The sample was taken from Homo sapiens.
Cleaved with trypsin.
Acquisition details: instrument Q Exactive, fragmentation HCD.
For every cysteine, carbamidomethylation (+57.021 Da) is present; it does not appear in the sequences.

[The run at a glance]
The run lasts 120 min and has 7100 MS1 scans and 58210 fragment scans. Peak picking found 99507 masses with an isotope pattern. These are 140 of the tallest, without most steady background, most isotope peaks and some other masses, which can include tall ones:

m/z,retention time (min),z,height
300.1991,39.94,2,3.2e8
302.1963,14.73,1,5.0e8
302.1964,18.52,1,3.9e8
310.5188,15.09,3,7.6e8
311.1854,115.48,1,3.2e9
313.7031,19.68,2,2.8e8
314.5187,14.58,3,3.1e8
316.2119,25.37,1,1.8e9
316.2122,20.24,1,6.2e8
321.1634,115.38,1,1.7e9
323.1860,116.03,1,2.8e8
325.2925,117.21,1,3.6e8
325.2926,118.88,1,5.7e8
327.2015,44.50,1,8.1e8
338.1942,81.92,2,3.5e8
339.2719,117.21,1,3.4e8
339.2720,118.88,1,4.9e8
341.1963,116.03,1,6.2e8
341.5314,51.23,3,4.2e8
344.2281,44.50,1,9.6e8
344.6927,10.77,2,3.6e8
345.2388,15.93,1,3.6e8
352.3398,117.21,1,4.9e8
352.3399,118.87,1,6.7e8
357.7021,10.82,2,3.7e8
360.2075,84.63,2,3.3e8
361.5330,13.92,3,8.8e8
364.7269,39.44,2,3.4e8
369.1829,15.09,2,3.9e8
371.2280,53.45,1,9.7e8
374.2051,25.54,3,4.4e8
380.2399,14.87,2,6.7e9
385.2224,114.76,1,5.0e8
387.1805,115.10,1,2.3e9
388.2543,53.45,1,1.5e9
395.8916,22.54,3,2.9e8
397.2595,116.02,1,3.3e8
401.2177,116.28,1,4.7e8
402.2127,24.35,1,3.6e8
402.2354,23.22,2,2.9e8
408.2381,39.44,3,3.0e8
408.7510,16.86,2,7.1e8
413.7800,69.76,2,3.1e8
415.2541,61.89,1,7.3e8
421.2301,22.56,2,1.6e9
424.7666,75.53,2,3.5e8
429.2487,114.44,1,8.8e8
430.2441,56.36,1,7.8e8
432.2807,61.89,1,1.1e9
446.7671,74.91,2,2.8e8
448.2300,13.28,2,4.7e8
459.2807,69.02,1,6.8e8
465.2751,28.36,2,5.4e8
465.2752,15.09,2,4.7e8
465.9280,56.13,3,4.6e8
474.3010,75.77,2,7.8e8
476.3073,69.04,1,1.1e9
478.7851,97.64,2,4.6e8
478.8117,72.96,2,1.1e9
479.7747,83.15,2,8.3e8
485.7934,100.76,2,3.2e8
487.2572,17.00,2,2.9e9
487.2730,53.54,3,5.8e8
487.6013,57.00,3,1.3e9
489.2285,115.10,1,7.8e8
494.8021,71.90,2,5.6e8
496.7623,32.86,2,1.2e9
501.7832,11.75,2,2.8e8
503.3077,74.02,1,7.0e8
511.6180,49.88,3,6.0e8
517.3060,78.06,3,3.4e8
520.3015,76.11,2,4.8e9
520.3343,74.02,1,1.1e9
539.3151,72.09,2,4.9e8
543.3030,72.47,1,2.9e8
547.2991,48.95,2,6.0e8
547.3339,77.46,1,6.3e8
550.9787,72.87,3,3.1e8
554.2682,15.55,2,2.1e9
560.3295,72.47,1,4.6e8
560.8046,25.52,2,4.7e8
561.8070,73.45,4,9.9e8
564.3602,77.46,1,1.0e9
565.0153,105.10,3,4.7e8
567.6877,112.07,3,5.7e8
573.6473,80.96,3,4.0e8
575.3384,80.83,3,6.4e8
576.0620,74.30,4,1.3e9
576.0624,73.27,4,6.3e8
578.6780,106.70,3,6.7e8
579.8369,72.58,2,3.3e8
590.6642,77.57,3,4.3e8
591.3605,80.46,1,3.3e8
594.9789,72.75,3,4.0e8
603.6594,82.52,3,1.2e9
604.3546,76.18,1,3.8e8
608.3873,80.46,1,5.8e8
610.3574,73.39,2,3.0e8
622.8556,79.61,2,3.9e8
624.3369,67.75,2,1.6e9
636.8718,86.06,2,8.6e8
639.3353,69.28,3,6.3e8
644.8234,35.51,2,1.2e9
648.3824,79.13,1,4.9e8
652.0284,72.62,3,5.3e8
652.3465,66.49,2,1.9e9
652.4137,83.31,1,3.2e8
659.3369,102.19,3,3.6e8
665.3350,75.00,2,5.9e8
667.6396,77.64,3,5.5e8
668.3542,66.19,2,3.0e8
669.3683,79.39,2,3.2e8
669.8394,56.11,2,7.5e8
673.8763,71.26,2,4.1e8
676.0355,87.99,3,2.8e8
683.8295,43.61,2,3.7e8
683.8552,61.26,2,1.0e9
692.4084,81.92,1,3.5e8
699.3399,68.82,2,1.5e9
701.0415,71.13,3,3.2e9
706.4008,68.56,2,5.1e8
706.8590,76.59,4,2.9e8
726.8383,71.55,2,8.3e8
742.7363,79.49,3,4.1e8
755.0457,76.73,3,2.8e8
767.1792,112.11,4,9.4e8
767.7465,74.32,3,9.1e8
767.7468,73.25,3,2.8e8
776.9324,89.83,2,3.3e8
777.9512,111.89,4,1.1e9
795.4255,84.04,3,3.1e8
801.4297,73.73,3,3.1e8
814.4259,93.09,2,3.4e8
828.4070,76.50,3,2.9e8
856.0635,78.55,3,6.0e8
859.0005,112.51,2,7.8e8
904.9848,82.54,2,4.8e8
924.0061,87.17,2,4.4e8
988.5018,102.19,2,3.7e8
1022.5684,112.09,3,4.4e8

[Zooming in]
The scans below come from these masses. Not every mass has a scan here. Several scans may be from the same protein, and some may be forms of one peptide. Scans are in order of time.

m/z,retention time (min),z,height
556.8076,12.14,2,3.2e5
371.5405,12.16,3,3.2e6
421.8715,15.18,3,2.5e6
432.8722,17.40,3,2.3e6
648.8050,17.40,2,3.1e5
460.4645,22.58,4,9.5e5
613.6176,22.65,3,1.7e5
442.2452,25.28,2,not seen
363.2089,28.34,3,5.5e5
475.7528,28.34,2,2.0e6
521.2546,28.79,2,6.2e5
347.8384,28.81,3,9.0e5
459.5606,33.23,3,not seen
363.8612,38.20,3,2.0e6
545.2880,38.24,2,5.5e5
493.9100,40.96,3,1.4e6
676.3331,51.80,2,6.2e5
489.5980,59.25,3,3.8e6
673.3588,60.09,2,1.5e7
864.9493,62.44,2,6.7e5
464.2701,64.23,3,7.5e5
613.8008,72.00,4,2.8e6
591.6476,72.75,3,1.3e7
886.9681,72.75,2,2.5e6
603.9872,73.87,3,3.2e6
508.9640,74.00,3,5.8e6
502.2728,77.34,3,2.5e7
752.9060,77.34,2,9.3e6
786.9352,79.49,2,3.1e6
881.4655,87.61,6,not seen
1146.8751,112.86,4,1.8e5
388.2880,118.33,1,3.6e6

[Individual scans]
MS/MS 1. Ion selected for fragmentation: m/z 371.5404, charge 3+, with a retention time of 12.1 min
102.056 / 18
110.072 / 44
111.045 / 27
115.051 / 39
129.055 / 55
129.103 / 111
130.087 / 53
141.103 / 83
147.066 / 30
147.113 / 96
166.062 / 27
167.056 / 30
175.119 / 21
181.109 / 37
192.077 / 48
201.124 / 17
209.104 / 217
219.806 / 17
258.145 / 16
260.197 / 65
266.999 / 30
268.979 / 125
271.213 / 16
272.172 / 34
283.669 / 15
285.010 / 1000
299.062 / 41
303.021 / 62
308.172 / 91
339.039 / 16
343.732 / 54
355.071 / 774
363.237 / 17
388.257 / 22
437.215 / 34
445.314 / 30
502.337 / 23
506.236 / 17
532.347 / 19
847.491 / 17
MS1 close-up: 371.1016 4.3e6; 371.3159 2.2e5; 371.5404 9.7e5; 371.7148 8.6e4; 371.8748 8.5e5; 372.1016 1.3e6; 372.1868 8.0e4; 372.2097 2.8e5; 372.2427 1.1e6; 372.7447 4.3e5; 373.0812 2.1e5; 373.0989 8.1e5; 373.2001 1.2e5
Suggested sequence: AHVESSK(+114.04)LK
P(correct): 99%
Close rivals: none found
Fragment assignments:
* 147.113 = y1
* 260.197 = y2
* 502.337 = y3
* 209.104 = b2
* 308.172 = b3
* 437.215 = b4
* 129.103 = y1-H2O
* 130.087 = y1-NH3
* 506.236 = b5-H2O
* 181.109 = a2
* 102.056 = imm E
* 110.072 = imm H

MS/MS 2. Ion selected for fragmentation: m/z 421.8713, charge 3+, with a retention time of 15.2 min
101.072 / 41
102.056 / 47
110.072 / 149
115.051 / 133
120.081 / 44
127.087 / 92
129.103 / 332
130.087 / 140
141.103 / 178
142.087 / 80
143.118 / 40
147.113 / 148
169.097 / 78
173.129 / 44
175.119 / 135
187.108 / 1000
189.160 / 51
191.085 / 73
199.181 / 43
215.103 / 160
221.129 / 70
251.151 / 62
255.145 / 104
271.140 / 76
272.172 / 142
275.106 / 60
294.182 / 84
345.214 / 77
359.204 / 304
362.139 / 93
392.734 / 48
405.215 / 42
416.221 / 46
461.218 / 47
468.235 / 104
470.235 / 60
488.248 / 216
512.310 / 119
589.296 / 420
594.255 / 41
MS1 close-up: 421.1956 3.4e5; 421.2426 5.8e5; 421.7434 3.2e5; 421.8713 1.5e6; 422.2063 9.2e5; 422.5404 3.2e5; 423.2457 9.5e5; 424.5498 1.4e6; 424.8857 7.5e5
Suggested sequence: DVM(+15.99)AK(+114.04)TESPR
P(correct): 99%
Close rivals: none found
Fragment assignments:
* 175.119 = y1
* 272.172 = y2
* 359.204 = y3
* 488.248 = y4
* 589.296 = y5
* 416.221 = y6++
* 215.103 = b2
* 362.139 = b3
* 255.145 = y2-NH3
* 470.235 = y4-H2O
* 187.108 = a2
* 461.218 = int(M(+15.99)AK(+114.04))
* 102.056 = imm E

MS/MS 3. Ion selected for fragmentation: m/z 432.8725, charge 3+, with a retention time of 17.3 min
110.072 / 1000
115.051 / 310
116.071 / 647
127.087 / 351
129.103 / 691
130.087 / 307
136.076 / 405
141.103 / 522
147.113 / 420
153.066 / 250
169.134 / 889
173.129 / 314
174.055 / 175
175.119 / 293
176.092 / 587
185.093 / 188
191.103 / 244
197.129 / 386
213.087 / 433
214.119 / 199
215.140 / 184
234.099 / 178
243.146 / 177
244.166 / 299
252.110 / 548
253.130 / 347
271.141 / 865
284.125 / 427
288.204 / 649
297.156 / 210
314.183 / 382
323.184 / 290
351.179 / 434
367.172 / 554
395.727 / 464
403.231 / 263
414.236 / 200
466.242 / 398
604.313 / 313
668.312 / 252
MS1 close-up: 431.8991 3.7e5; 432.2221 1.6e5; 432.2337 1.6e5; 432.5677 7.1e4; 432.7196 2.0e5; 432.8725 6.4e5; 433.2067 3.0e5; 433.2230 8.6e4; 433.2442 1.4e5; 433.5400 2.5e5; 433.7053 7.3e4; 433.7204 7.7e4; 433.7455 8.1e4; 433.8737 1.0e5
Suggested sequence: AK(+114.04)PDASM(+15.99)VGGHP
P(correct): 90%
Close rivals: none found
Fragment assignments:
* 116.071 = y1
* 253.130 = y2
* 367.172 = y4
* 466.242 = y5
* 314.183 = b2
* 297.156 = b2-NH3
* 214.119 = int(VGG)
* 252.110 = int(GGH)
* 284.125 = int(PDA)
* 351.179 = int(VGGH)
* 110.072 = imm H

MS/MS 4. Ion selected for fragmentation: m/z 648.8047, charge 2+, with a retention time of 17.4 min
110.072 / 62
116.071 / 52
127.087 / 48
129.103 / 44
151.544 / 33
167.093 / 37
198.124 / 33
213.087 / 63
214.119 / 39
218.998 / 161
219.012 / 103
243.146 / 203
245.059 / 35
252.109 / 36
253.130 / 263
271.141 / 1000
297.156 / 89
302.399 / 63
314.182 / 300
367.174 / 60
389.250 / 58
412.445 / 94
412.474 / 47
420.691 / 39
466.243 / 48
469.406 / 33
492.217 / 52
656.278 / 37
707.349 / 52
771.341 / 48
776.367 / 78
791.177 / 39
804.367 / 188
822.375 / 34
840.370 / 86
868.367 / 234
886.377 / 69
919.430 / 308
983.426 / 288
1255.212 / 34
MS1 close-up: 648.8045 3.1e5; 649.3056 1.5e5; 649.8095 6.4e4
Same neutral mass as scan 3, in a different charge state and at about the same time. The peaks in common include that scan's b2, y1, y2, y4 and y5.
Suggested sequence: AK(+114.04)PDASM(+15.99)VGGHP
P(correct): 99%
Close rivals: none found
Fragment assignments:
* 116.071 = y1
* 253.130 = y2
* 367.174 = y4
* 466.243 = y5
* 771.341 = y8
* 886.377 = y9
* 983.426 = y10
* 492.217 = y10++
* 314.182 = b2
* 707.349 = y8-CH4SO
* 822.375 = y9-CH4SO
* 868.367 = y9-H2O
* 919.430 = y10-CH4SO
* 297.156 = b2-NH3
* 214.119 = int(VGG)
* 252.109 = int(GGH)
* 110.072 = imm H

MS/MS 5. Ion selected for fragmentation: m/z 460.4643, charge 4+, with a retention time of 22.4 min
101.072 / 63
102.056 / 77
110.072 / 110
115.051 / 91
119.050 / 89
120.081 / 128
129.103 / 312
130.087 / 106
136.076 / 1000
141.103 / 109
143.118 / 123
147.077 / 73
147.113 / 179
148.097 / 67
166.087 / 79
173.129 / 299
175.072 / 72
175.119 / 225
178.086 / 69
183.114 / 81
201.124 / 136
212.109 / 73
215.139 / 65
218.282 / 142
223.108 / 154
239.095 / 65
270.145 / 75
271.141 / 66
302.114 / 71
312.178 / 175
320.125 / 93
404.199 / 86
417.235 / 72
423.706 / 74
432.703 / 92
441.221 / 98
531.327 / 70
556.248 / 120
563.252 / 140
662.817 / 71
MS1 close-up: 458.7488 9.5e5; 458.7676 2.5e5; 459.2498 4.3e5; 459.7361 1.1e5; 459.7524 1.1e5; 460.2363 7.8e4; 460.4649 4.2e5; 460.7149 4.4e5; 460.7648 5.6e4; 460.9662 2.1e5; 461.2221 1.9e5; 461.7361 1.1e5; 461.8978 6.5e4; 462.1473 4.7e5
Suggested sequence: YSSIVM(+15.99)QDTK(+114.04)DEHR
P(correct): 90%
Close rivals: none found
Fragment assignments:
* 175.119 = y1
* 312.178 = y2
* 441.221 = y3
* 556.248 = y4
* 212.109 = y3-H2O++
* 563.252 = y8-NH3++
* 320.125 = b3-H2O
* 223.108 = a2
* 147.077 = int(SS-CO)
* 173.129 = int(SI-CO)
* 175.072 = int(SS)
* 183.114 = int(SI-H2O)
* 201.124 = int(SI)
* 101.072 = imm Q
* 102.056 = imm E
* 110.072 = imm H
* 136.076 = imm Y

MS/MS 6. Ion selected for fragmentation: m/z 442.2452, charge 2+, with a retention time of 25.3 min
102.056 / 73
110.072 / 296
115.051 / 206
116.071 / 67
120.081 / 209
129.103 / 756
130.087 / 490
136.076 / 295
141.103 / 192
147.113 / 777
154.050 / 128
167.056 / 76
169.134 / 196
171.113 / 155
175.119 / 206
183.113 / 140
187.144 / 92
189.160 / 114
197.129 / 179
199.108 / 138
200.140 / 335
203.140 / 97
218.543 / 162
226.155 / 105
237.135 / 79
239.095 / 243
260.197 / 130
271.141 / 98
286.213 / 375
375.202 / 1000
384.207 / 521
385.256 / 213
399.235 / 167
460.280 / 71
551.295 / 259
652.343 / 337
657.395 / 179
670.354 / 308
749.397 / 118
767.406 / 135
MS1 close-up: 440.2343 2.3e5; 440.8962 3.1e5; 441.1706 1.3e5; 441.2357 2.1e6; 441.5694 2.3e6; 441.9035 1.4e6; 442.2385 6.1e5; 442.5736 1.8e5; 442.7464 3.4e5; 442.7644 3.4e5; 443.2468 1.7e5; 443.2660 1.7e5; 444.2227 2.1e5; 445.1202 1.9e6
Suggested sequence: no peptide assigned

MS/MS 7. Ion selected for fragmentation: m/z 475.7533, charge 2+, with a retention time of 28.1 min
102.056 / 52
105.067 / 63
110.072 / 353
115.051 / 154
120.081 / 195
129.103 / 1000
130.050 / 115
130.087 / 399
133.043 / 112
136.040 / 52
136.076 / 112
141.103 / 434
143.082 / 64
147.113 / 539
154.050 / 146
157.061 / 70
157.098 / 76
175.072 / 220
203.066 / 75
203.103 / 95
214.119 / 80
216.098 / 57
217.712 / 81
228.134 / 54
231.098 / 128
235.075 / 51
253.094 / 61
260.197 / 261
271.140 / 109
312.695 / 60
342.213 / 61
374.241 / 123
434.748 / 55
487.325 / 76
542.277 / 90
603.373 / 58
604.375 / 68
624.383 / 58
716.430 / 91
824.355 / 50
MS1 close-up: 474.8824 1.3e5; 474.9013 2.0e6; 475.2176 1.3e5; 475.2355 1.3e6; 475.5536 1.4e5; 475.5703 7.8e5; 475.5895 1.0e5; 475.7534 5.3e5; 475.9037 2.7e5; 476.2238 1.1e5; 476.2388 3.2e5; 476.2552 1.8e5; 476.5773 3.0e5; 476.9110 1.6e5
Suggested sequence: SM(+15.99)TNLQIK
P(correct): 45%
Close rivals: none found
Fragment assignments:
* 147.113 = y1
* 260.197 = y2
* 716.430 = y6
* 235.075 = b2
* 129.103 = y1-H2O
* 130.087 = y1-NH3

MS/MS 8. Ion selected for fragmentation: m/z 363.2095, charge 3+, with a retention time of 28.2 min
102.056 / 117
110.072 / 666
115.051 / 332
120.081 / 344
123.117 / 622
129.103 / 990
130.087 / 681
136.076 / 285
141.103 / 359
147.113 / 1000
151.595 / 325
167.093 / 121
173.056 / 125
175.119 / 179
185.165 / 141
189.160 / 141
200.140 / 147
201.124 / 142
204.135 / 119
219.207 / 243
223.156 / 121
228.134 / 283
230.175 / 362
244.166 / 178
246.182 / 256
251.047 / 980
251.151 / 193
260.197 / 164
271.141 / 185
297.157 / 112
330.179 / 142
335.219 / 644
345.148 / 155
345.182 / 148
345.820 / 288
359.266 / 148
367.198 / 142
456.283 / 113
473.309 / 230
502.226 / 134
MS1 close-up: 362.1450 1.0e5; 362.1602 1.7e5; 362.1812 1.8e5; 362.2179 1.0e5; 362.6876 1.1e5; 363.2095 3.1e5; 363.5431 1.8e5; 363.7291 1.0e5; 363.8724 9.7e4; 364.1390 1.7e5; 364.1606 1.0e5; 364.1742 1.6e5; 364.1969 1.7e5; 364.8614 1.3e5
Suggested sequence: SK(+114.04)GDINLVK
P(correct): 99%
Close rivals: none found
Fragment assignments:
* 147.113 = y1
* 246.182 = y2
* 359.266 = y3
* 473.309 = y4
* 330.179 = b2
* 502.226 = b4
* 129.103 = y1-H2O
* 130.087 = y1-NH3
* 456.283 = y4-NH3

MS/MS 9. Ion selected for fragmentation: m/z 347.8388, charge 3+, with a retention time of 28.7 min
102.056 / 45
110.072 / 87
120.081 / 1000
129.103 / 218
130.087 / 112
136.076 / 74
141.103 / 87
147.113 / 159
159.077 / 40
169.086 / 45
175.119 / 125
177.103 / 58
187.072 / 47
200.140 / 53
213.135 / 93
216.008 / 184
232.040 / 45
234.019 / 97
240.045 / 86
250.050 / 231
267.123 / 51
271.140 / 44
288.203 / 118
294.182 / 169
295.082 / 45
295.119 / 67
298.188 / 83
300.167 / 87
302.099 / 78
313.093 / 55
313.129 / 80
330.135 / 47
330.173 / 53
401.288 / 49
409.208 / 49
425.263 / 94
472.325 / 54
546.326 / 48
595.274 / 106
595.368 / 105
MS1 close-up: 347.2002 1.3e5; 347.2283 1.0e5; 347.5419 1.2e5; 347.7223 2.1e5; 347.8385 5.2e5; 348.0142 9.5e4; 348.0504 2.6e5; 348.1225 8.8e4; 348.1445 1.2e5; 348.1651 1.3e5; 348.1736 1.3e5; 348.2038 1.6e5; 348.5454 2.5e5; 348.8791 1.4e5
Suggested sequence: K(+114.04)GFGEDFK
P(correct): 99%
Close rivals: none found
Fragment assignments:
* 147.113 = y1
* 294.182 = y2
* 409.208 = y3
* 595.274 = y5
* 300.167 = b2
* 129.103 = y1-H2O
* 130.087 = y1-NH3
* 302.099 = int(GED)
* 102.056 = imm E
* 120.081 = imm F

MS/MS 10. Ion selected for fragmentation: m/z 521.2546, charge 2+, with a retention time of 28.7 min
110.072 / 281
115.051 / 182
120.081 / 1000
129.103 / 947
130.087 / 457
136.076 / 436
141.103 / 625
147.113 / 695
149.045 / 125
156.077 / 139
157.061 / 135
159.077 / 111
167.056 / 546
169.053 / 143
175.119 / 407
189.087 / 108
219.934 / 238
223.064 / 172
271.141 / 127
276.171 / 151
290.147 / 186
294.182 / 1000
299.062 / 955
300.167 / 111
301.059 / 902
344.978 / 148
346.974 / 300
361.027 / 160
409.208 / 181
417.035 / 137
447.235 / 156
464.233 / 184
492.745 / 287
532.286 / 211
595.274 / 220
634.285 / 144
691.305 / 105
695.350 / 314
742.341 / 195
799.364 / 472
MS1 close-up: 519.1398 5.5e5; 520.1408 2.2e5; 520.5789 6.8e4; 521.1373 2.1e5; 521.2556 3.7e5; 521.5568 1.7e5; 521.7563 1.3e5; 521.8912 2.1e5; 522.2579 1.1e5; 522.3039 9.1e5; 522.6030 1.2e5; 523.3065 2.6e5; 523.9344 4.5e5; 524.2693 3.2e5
The same neutral mass as scan 9, at another charge and at about the same time. Recurring here: scan 9's b2, y1, y2, y3 and y5.
Suggested sequence: K(+114.04)GFGEDFK
P(correct): 99%
Close rivals: none found
Fragment assignments:
* 147.113 = y1
* 294.182 = y2
* 409.208 = y3
* 595.274 = y5
* 742.341 = y6
* 799.364 = y7
* 300.167 = b2
* 447.235 = b3
* 129.103 = y1-H2O
* 130.087 = y1-NH3
* 276.171 = y2-H2O
* 120.081 = imm F

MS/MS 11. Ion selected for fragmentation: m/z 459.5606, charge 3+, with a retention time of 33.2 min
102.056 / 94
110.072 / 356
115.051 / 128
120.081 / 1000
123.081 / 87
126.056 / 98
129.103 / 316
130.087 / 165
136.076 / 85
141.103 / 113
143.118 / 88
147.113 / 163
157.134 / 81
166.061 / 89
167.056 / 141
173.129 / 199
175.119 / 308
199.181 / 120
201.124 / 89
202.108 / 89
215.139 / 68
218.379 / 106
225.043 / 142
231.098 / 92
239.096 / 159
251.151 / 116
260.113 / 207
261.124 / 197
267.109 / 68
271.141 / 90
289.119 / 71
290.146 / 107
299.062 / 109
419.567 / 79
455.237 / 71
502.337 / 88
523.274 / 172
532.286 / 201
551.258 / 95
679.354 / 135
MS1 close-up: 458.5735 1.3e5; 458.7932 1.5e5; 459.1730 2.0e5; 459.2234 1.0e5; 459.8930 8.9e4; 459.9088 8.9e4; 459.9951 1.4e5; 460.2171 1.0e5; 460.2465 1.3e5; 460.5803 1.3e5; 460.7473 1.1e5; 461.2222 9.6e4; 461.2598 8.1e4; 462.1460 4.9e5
Suggested sequence: IHENGFFK(+114.04)DR
P(correct): 85%
Close rivals: none found
Fragment assignments:
* 175.119 = y1
* 290.146 = y2
* 532.286 = y3
* 679.354 = y4
* 251.151 = b2
* 551.258 = b5
* 102.056 = imm E
* 110.072 = imm H
* 120.081 = imm F

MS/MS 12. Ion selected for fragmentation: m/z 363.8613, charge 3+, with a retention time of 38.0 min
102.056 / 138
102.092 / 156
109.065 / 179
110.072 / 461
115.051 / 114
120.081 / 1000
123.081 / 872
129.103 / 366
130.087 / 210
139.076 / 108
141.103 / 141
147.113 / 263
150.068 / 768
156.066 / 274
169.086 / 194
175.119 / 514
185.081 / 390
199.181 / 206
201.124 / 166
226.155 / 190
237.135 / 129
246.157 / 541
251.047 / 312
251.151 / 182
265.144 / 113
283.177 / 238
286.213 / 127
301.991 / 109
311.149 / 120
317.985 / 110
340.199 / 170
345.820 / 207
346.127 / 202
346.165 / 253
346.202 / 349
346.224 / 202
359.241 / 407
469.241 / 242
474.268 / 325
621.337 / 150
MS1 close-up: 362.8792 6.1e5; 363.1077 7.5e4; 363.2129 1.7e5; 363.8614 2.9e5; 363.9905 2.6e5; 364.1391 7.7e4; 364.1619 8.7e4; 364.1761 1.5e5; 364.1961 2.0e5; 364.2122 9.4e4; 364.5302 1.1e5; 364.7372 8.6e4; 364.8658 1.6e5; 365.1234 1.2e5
Suggested sequence: K(+114.04)PEFDIAR
P(correct): 99%
Close rivals: none found
Fragment assignments:
* 175.119 = y1
* 246.157 = y2
* 359.241 = y3
* 474.268 = y4
* 621.337 = y5
* 340.199 = b2
* 469.241 = b3
* 102.056 = imm E
* 120.081 = imm F

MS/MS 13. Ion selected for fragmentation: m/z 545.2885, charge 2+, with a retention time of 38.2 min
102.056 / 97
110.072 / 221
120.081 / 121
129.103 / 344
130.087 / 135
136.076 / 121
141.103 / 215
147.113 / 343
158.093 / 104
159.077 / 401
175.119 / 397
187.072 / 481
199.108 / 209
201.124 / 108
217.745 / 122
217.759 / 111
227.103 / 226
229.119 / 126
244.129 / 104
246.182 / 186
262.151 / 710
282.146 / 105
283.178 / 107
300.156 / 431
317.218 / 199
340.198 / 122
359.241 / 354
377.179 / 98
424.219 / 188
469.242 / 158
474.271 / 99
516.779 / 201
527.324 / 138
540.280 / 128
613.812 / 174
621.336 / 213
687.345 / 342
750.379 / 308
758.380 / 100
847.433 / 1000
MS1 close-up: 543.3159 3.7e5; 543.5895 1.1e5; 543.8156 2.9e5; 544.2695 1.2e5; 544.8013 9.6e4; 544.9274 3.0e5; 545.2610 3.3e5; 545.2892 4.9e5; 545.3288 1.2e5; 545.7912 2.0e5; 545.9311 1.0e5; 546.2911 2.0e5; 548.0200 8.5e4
Same neutral mass as scan 12, in a different charge state and at about the same time. Shared peaks include that scan's b2, b3, y1, y3, y4 and y5.
Suggested sequence: K(+114.04)PEFDIAR
P(correct): 99%
Close rivals: none found
Fragment assignments:
* 175.119 = y1
* 359.241 = y3
* 474.271 = y4
* 621.336 = y5
* 750.379 = y6
* 847.433 = y7
* 424.219 = y7++
* 340.198 = b2
* 469.242 = b3
* 158.093 = y1-NH3
* 300.156 = int(DIA)
* 102.056 = imm E
* 120.081 = imm F

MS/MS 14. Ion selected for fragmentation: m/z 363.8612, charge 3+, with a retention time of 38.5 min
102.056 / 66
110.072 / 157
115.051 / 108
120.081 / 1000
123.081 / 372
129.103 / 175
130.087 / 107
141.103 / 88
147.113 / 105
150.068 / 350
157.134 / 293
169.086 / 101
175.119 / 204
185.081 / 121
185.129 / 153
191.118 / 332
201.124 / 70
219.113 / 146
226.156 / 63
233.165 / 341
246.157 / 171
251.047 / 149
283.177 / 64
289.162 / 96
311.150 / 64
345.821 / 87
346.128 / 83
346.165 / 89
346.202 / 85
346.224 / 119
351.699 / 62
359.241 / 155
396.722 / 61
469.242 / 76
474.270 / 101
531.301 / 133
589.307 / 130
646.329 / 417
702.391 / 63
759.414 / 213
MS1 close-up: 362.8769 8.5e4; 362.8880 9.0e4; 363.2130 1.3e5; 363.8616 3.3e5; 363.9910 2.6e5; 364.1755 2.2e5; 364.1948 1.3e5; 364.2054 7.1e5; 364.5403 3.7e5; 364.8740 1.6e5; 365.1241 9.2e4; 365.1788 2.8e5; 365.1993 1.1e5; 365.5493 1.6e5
Same precursor as scan 12. The peaks in common include that scan's b3, y1, y2, y3 and y4.
Suggested sequence: K(+114.04)PEFDIAR
P(correct): 99%
Close rivals: none found
Fragment assignments:
* 175.119 = y1
* 246.157 = y2
* 359.241 = y3
* 474.270 = y4
* 469.242 = b3
* 102.056 = imm E
* 120.081 = imm F

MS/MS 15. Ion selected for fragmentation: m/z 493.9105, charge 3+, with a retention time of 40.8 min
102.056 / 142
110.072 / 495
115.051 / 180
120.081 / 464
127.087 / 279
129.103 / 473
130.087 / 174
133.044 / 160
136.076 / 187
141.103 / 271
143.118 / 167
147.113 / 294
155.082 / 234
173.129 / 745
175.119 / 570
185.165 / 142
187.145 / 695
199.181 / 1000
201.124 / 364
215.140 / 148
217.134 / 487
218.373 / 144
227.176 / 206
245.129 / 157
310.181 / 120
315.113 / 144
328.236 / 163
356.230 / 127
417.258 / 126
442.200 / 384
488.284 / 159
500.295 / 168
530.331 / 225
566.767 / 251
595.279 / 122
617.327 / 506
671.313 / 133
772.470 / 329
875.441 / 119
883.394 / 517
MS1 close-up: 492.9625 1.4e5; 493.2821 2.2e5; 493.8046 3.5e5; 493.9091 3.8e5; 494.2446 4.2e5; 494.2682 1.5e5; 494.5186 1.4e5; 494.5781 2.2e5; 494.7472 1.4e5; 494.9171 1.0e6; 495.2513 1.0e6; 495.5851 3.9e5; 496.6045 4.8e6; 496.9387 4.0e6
Suggested sequence: LLGPCM(+15.99)DIM(+15.99)K(+114.04)R
P(correct): 60%
Close rivals: LLMNYEDKYYK (5%)
More than one peptide fits the precursor and some of the fragments.
Fragment assignments (best match):
* 175.119 = y1
* 417.258 = y2
* 227.176 = b2
* 500.295 = y3-CH4SO
* 875.441 = y6-CH4SO
* 199.181 = a2
* 133.044 = imm C(cam)

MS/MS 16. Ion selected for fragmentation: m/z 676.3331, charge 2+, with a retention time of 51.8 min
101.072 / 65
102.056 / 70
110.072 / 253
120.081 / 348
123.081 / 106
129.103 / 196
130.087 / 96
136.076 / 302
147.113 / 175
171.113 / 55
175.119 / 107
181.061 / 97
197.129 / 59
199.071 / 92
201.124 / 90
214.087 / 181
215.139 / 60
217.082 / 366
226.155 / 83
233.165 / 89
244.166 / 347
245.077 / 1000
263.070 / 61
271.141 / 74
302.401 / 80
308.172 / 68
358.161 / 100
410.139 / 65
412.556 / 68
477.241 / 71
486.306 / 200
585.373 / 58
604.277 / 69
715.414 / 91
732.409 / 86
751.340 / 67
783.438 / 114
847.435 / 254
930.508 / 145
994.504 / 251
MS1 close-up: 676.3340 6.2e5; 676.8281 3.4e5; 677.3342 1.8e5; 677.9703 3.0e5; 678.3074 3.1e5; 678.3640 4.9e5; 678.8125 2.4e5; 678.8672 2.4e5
Suggested sequence: DEIFDM(+15.99)VK(+114.04)PK
P(correct): 99%
Close rivals: none found
Fragment assignments:
* 147.113 = y1
* 244.166 = y2
* 486.306 = y3
* 585.373 = y4
* 732.409 = y5
* 847.435 = y6
* 994.504 = y7
* 245.077 = b2
* 358.161 = b3
* 129.103 = y1-H2O
* 130.087 = y1-NH3
* 226.155 = y2-H2O
* 783.438 = y6-CH4SO
* 930.508 = y7-CH4SO
* 217.082 = a2
* 263.070 = int(DM(+15.99))
* 410.139 = int(FDM(+15.99))
* 604.277 = int(DM(+15.99)VK(+114.04))
* 102.056 = imm E
* 120.081 = imm F

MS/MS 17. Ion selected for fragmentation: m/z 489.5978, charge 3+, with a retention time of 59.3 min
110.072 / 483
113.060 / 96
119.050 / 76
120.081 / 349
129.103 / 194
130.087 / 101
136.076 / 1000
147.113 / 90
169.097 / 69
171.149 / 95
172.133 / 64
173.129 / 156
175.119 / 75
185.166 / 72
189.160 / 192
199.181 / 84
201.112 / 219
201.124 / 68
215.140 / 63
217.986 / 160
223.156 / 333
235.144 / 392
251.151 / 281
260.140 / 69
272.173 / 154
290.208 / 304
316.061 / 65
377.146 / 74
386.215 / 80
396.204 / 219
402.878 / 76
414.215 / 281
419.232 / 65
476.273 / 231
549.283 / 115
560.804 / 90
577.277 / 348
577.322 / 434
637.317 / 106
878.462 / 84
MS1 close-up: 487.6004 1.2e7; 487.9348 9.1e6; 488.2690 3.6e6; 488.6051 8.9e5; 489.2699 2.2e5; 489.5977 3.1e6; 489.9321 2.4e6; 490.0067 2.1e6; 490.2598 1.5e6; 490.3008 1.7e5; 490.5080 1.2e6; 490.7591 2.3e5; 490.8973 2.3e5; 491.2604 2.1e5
Suggested sequence: TWVLEPEK(+114.04)PPR as its M+1 isotope
P(correct): 30%
Close rivals: none found
Fragment assignments:
* 175.119 = y1
* 272.173 = y2
* 419.232 = y6++
* 549.283 = b8++
* 260.140 = a2

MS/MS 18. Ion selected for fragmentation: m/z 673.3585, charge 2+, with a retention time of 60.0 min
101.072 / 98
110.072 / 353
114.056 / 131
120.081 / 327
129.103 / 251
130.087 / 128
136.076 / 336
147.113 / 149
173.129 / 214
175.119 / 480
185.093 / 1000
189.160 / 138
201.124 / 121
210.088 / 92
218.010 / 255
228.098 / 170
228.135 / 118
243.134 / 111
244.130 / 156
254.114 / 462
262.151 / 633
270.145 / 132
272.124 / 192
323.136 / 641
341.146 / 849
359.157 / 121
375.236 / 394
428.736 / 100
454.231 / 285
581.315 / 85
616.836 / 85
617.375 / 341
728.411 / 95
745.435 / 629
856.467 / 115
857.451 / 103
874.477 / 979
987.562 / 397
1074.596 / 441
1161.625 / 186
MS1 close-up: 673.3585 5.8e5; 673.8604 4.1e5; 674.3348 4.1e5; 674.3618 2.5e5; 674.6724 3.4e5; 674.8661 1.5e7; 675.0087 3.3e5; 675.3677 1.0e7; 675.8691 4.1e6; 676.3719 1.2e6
Suggested sequence: (+42.01)-AASSLEQK(+114.04)LSR
P(correct): 99%
Close rivals: none found
Fragment assignments:
* 175.119 = y1
* 262.151 = y2
* 375.236 = y3
* 617.375 = y4
* 745.435 = y5
* 874.477 = y6
* 987.562 = y7
* 1074.596 = y8
* 1161.625 = y9
* 581.315 = y9++
* 616.836 = y10++
* 114.056 = b1
* 185.093 = b2
* 272.124 = b3
* 359.157 = b4
* 728.411 = y5-NH3
* 856.467 = y6-H2O
* 857.451 = y6-NH3
* 428.736 = y6-H2O++
* 254.114 = b3-H2O
* 341.146 = b4-H2O
* 454.231 = b5-H2O
* 244.130 = a3
* 173.129 = int(SL-CO)
* 201.124 = int(SL)
* 243.134 = int(LE)
* 101.072 = imm Q

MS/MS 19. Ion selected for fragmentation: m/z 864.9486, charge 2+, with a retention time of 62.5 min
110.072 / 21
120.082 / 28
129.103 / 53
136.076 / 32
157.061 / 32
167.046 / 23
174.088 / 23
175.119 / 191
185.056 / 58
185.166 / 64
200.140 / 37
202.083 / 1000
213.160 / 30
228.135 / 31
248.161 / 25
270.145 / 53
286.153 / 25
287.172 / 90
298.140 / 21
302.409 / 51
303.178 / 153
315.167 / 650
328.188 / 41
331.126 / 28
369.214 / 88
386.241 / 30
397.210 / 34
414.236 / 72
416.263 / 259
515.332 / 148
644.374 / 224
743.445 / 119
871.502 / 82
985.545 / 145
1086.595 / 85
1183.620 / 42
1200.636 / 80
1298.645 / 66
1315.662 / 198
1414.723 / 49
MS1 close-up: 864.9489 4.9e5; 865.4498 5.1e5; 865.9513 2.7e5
Suggested sequence: SNLVDNTNQVEVLQR
P(correct): 99%
Close rivals: none found
Fragment assignments:
* 175.119 = y1
* 303.178 = y2
* 416.263 = y3
* 515.332 = y4
* 644.374 = y5
* 743.445 = y6
* 871.502 = y7
* 985.545 = y8
* 1086.595 = y9
* 1200.636 = y10
* 1315.662 = y11
* 1414.723 = y12
* 202.083 = b2
* 315.167 = b3
* 414.236 = b4
* 286.153 = y2-NH3
* 1183.620 = y10-NH3
* 1298.645 = y11-NH3
* 185.056 = b2-NH3
* 298.140 = b3-NH3
* 397.210 = b4-NH3
* 174.088 = a2
* 287.172 = a3
* 386.241 = a4
* 185.166 = int(LV-CO)
* 200.140 = int(NL-CO)
* 213.160 = int(LV)
* 228.135 = int(NL)
* 328.188 = int(LVD)
* 331.126 = int(DNT)

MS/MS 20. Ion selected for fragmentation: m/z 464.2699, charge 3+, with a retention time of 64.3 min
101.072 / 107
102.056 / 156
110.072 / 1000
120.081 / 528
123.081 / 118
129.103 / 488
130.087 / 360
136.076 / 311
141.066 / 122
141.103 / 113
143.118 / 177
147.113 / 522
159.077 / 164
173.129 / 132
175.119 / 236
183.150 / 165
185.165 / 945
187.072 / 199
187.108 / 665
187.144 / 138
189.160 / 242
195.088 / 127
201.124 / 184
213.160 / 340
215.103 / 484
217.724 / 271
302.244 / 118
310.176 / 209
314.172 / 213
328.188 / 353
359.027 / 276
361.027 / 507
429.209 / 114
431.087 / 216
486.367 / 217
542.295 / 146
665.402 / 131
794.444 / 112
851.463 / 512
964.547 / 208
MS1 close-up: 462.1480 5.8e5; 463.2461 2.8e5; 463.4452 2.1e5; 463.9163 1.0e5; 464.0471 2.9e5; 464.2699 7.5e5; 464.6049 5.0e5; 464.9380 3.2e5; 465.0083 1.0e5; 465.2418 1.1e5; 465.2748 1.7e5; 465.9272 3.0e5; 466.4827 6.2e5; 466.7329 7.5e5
Suggested sequence: IVDVIGEK(+114.04)IYK
P(correct): 99%
Close rivals: none found
Fragment assignments:
* 147.113 = y1
* 310.176 = y2
* 665.402 = y4
* 794.444 = y5
* 851.463 = y6
* 964.547 = y7
* 213.160 = b2
* 328.188 = b3
* 129.103 = y1-H2O
* 130.087 = y1-NH3
* 185.165 = a2
* 314.172 = int(VDV)
* 429.209 = int(GEK(+114.04))
* 542.295 = int(IGEK(+114.04))
* 102.056 = imm E
* 136.076 = imm Y

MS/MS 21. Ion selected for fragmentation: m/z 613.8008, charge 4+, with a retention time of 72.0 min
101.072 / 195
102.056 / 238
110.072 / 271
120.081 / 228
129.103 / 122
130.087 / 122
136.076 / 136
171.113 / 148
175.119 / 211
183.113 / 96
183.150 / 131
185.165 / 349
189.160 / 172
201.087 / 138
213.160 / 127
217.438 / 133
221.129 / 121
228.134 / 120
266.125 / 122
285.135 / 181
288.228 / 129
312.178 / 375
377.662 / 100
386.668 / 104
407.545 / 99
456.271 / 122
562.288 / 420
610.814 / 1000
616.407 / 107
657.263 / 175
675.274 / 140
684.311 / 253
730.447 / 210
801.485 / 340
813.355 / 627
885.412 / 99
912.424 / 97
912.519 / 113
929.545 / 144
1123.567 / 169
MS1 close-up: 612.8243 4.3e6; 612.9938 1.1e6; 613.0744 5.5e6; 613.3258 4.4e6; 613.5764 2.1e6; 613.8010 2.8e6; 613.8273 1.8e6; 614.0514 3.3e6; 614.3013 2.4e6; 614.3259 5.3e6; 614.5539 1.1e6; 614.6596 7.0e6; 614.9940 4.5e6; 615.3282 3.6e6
Suggested sequence: FHDTSSPLM(+15.99)VTPPSAEAHWAVR
P(correct): 90%
Close rivals: none found
Fragment assignments:
* 175.119 = y1
* 1123.567 = y10
* 562.288 = y10++
* 610.814 = y11++
* 407.545 = y11+++
* 285.135 = b2
* 675.274 = b6
* 386.668 = b7++
* 885.412 = b8
* 657.263 = b6-H2O
* 377.662 = b7-H2O++
* 102.056 = imm E
* 110.072 = imm H
* 120.081 = imm F

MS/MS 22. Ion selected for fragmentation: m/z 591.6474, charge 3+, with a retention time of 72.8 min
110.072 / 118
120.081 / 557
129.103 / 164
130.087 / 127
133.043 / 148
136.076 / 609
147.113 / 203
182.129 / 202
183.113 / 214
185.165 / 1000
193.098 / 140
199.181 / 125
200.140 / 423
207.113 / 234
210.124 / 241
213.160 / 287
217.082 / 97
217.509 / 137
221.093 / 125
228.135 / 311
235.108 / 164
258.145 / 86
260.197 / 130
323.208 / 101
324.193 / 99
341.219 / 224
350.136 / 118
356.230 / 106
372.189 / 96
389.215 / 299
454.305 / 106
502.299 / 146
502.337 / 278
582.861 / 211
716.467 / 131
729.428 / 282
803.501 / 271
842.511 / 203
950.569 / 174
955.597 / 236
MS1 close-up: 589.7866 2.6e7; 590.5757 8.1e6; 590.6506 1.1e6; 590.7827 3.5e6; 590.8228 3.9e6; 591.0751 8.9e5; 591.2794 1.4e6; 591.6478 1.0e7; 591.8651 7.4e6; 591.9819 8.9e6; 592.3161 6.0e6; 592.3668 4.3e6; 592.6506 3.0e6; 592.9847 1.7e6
Suggested sequence: LVYADTCFSTIK(+114.04)LK
P(correct): 99%
Close rivals: none found
Fragment assignments:
* 147.113 = y1
* 260.197 = y2
* 502.337 = y3
* 716.467 = y5
* 803.501 = y6
* 950.569 = y7
* 213.160 = b2
* 129.103 = y1-H2O
* 130.087 = y1-NH3
* 185.165 = a2
* 207.113 = int(YA-CO)
* 217.082 = int(DT)
* 235.108 = int(YA)
* 350.136 = int(YAD)
* 356.230 = int(IK(+114.04))
* 120.081 = imm F
* 133.043 = imm C(cam)
* 136.076 = imm Y
Probably mixed in: QVIINLINQK (2+, m/z 591.86): b2 228.135, b3 341.219, y3 389.215, b4 454.305, y4 502.299, y6 729.428, y7 842.511, y8 955.597

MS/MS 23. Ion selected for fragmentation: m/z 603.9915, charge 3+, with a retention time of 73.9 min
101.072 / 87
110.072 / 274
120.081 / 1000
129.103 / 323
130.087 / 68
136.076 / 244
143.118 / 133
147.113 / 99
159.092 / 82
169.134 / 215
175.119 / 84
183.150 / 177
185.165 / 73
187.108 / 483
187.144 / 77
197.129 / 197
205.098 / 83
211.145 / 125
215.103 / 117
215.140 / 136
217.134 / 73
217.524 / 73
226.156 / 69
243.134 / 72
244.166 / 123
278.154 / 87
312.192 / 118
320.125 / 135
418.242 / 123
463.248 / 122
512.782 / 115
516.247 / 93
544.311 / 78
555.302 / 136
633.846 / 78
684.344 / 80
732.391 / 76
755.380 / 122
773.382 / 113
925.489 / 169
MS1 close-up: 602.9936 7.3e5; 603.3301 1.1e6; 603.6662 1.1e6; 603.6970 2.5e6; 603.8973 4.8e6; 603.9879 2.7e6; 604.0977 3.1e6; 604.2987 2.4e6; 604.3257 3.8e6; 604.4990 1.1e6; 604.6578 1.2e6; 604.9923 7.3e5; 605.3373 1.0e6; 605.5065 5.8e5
Suggested sequence: DVSK(+114.04)ELVGLAEHAATR
P(correct): 90%
Close rivals: none found
Fragment assignments:
* 175.119 = y1
* 418.242 = y4
* 555.302 = y5
* 278.154 = y5++
* 684.344 = y6
* 755.380 = y7
* 925.489 = y9
* 463.248 = y9++
* 512.782 = y10++
* 633.846 = y12++
* 215.103 = b2
* 187.108 = a2
* 110.072 = imm H

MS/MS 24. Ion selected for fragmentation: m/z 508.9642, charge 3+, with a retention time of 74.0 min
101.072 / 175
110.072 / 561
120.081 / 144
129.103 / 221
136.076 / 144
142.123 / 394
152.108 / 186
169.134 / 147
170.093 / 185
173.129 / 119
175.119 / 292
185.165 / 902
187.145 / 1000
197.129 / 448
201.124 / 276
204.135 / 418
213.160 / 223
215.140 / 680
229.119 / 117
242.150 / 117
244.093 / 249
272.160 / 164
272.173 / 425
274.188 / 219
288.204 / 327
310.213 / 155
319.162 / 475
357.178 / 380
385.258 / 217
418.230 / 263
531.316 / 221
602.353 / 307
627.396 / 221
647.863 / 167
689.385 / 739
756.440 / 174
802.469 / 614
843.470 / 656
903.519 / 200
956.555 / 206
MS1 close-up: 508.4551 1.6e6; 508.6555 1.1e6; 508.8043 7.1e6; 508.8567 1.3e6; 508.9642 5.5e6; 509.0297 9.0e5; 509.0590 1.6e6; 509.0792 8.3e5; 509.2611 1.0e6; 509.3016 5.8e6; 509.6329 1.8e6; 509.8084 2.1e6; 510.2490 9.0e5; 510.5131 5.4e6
Suggested sequence: VLQDLLSEK(+114.04)LPR
P(correct): 99%
Close rivals: none found
Fragment assignments:
* 175.119 = y1
* 272.173 = y2
* 385.258 = y3
* 627.396 = y4
* 756.440 = y5
* 843.470 = y6
* 956.555 = y7
* 213.160 = b2
* 647.863 = y10-H2O++
* 185.165 = a2
* 357.178 = int(LQD)
* 101.072 = imm Q
Probably mixed in: LTLSALVDGK (2+, m/z 508.80): y2 204.135, b2 215.140, y3 319.162, y4 418.230, y5 531.316, y6 602.353, y7 689.385, y8 802.469, y9 903.519

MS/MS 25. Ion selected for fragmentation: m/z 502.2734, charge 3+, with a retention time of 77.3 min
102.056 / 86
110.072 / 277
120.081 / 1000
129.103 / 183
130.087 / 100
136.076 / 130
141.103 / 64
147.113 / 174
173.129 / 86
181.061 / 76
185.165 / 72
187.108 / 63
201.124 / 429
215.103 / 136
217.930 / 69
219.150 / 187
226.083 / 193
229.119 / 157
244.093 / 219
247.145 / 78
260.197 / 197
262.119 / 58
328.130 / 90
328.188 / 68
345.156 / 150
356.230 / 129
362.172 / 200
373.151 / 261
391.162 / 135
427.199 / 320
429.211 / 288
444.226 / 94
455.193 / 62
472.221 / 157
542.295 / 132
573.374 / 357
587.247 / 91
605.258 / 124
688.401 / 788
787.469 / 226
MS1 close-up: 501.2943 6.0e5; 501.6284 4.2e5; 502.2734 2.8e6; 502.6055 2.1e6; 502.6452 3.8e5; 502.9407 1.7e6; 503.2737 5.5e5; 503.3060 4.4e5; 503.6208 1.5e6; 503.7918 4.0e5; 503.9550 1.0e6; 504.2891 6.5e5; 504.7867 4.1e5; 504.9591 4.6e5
Suggested sequence: ENFVDIVDAK(+114.04)LK
P(correct): 99%
Close rivals: none found
Fragment assignments:
* 147.113 = y1
* 260.197 = y2
* 573.374 = y4
* 688.401 = y5
* 787.469 = y6
* 244.093 = b2
* 391.162 = b3
* 605.258 = b5
* 129.103 = y1-H2O
* 130.087 = y1-NH3
* 226.083 = b2-H2O
* 373.151 = b3-H2O
* 472.221 = b4-H2O
* 587.247 = b5-H2O
* 102.056 = a1
* 187.108 = int(VD-CO)
* 201.124 = int(DI-CO)
* 215.103 = int(VD)
* 219.150 = int(FV-CO)
* 229.119 = int(DI)
* 247.145 = int(FV)
* 262.119 = int(NF)
* 328.188 = int(VDI)
* 356.230 = int(K(+114.04)L)
* 362.172 = int(FVD)
* 429.211 = int(DAK(+114.04))
* 542.295 = int(DAK(+114.04)L)
* 120.081 = imm F

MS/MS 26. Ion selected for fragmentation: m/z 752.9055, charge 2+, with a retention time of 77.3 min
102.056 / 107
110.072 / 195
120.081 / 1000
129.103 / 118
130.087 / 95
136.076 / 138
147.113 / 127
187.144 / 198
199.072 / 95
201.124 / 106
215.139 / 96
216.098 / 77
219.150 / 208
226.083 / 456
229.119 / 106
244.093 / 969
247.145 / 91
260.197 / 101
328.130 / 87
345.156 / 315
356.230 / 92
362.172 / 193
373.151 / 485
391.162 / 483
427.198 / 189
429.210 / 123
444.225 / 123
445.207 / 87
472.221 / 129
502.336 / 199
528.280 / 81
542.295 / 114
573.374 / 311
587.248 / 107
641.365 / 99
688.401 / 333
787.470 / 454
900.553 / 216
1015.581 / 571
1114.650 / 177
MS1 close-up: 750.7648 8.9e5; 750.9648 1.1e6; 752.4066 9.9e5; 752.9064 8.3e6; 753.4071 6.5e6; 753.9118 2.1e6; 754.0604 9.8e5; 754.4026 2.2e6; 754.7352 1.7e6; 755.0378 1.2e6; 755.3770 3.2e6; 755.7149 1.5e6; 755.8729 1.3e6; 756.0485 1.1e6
Same neutral mass as scan 25, in a different charge state and at about the same time. Shared peaks include scan 25's b2, b3, y1, y2, y4, y5 and y6.
Suggested sequence: ENFVDIVDAK(+114.04)LK
P(correct): 99%
Close rivals: none found
Fragment assignments:
* 147.113 = y1
* 260.197 = y2
* 502.336 = y3
* 573.374 = y4
* 688.401 = y5
* 787.470 = y6
* 900.553 = y7
* 1015.581 = y8
* 1114.650 = y9
* 244.093 = b2
* 391.162 = b3
* 129.103 = y1-H2O
* 130.087 = y1-NH3
* 226.083 = b2-H2O
* 373.151 = b3-H2O
* 472.221 = b4-H2O
* 587.248 = b5-H2O
* 102.056 = a1
* 216.098 = a2
* 201.124 = int(DI-CO)
* 219.150 = int(FV-CO)
* 229.119 = int(DI)
* 247.145 = int(FV)
* 356.230 = int(K(+114.04)L)
* 362.172 = int(FVD)
* 429.210 = int(DAK(+114.04))
* 528.280 = int(VDAK(+114.04))
* 542.295 = int(DAK(+114.04)L)
* 120.081 = imm F

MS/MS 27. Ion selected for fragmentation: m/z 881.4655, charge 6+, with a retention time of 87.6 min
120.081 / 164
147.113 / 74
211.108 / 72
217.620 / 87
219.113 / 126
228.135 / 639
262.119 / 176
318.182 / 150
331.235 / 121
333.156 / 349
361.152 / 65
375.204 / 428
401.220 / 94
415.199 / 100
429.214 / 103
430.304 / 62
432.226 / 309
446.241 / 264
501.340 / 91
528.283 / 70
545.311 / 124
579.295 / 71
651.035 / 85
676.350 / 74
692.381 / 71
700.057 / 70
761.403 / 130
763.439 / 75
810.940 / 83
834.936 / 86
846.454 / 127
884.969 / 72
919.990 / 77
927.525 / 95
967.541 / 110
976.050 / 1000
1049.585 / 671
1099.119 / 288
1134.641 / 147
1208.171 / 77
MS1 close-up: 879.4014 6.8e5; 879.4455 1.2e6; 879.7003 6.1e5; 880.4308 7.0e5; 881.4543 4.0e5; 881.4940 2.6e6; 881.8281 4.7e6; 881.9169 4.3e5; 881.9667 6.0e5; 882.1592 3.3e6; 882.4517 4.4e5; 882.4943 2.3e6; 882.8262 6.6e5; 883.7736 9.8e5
Suggested sequence: no peptide assigned

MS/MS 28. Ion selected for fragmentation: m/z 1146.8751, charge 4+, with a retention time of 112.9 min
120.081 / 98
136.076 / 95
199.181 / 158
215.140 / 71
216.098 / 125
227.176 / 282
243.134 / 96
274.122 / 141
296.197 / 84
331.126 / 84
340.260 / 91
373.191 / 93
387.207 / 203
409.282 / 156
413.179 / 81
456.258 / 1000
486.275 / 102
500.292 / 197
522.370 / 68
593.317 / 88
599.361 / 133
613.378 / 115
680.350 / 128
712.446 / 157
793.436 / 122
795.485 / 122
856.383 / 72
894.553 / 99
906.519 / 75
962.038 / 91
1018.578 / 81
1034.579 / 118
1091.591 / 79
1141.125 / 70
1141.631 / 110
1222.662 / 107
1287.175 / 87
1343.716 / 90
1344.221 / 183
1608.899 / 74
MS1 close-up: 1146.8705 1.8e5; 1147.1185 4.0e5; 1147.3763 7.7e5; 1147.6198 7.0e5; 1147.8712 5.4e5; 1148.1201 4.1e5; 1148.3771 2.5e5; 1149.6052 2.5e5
Suggested sequence: LLLCLVTVTDNISQNTILEYVM(+15.99)INSIFEAILQILSHPPSR
P(correct): 90%
Close rivals: none found
Fragment assignments:
* 456.258 = y4
* 593.317 = y5
* 680.350 = y6
* 793.436 = y7
* 906.519 = y8
* 1034.579 = y9
* 1091.591 = y19++
* 1141.125 = y20++
* 1222.662 = y21++
* 1287.175 = y22++
* 1343.716 = y23++
* 227.176 = b2
* 340.260 = b3
* 500.292 = b4
* 613.378 = b5
* 712.446 = b6
* 795.485 = b7-H2O
* 894.553 = b8-H2O
* 199.181 = a2
* 215.140 = int(TI)
* 216.098 = int(SQ)
* 243.134 = int(LE)
* 274.122 = int(LC)
* 331.126 = int(TDN)
* 373.191 = int(CLV)
* 387.207 = int(LLC)
* 486.275 = int(LCLV)
* 120.081 = imm F
* 136.076 = imm Y
* 1141.631 = y20++ isotope
* 1344.221 = y23++ isotope

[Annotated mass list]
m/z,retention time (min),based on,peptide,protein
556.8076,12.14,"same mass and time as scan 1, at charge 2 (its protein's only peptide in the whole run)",AHVESSK(+114.04)LK,MAGEH1 (rests on one peptide)
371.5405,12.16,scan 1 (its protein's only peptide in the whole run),AHVESSK(+114.04)LK,MAGEH1 (rests on one peptide)
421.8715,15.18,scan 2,DVM(+15.99)AK(+114.04)TESPR,MAP2K7
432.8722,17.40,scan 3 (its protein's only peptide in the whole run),AK(+114.04)PDASM(+15.99)VGGHP,ZDHHC18 (rests on one peptide)
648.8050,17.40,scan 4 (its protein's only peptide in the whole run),AK(+114.04)PDASM(+15.99)VGGHP,ZDHHC18 (rests on one peptide)
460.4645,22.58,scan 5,YSSIVM(+15.99)QDTK(+114.04)DEHR,ARMH3
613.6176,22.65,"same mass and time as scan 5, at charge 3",YSSIVM(+15.99)QDTK(+114.04)DEHR,ARMH3
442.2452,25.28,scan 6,not assigned,-
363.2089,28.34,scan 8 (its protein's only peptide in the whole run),SK(+114.04)GDINLVK,BMPR2 (rests on one peptide)
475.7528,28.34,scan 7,SM(+15.99)TNLQIK (only a guess),"DDX19A, if the peptide is right"
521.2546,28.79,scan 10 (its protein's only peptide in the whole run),K(+114.04)GFGEDFK,HEXA (rests on one peptide)
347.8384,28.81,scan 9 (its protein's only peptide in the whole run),K(+114.04)GFGEDFK,HEXA (rests on one peptide)
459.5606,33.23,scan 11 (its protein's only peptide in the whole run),IHENGFFK(+114.04)DR,METTL2A (or a close relative) (rests on one peptide)
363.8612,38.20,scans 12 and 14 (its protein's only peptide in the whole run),K(+114.04)PEFDIAR,TMC6 (rests on one peptide)
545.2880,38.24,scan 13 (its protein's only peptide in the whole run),K(+114.04)PEFDIAR,TMC6 (rests on one peptide)
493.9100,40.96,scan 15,LLGPCM(+15.99)DIM(+15.99)K(+114.04)R (uncertain),"PRKAR2A, if the peptide is right"
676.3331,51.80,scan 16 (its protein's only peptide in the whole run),DEIFDM(+15.99)VK(+114.04)PK,PPP2R3C (rests on one peptide)
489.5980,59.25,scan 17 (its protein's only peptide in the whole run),TWVLEPEK(+114.04)PPR as its M+1 isotope (only a guess),"FANCL, if the peptide is right (rests on one peptide)"
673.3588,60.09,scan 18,(+42.01)-AASSLEQK(+114.04)LSR,MAP2K7
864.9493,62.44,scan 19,SNLVDNTNQVEVLQR,DDX19A (or a close relative)
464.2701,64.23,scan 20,IVDVIGEK(+114.04)IYK,PRKAR2A
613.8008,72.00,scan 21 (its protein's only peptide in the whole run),FHDTSSPLM(+15.99)VTPPSAEAHWAVR,EPS15L1 (rests on one peptide)
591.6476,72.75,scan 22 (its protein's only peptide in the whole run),LVYADTCFSTIK(+114.04)LK,FANCL (rests on one peptide)
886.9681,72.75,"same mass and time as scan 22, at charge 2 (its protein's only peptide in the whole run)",LVYADTCFSTIK(+114.04)LK,FANCL (rests on one peptide)
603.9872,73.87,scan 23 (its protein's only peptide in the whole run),DVSK(+114.04)ELVGLAEHAATR,TMEM151A (rests on one peptide)
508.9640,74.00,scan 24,VLQDLLSEK(+114.04)LPR,TBC1D2
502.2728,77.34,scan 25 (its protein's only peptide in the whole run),ENFVDIVDAK(+114.04)LK,COA1 (rests on one peptide)
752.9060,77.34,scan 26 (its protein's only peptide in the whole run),ENFVDIVDAK(+114.04)LK,COA1 (rests on one peptide)
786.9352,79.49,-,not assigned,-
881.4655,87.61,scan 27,not assigned,-
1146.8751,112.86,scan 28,LLLCLVTVTDNISQNTILEYVM(+15.99)INSIFEAILQILSHPPSR,ARMH3
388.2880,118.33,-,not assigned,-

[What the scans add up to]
- Scans 2 and 18: 2 peptides of Dual specificity mitogen-activated protein kinase kinase 7 (MAP2K7, O14733). These scans cover residues 2-12 and 396-405 of its 419 residues.
- Scans 5 and 28: 2 peptides of Armadillo-like helical domain-containing protein 3 (ARMH3, Q5T2E6). These scans cover residues 163-202 and 374-387 of its 689 residues.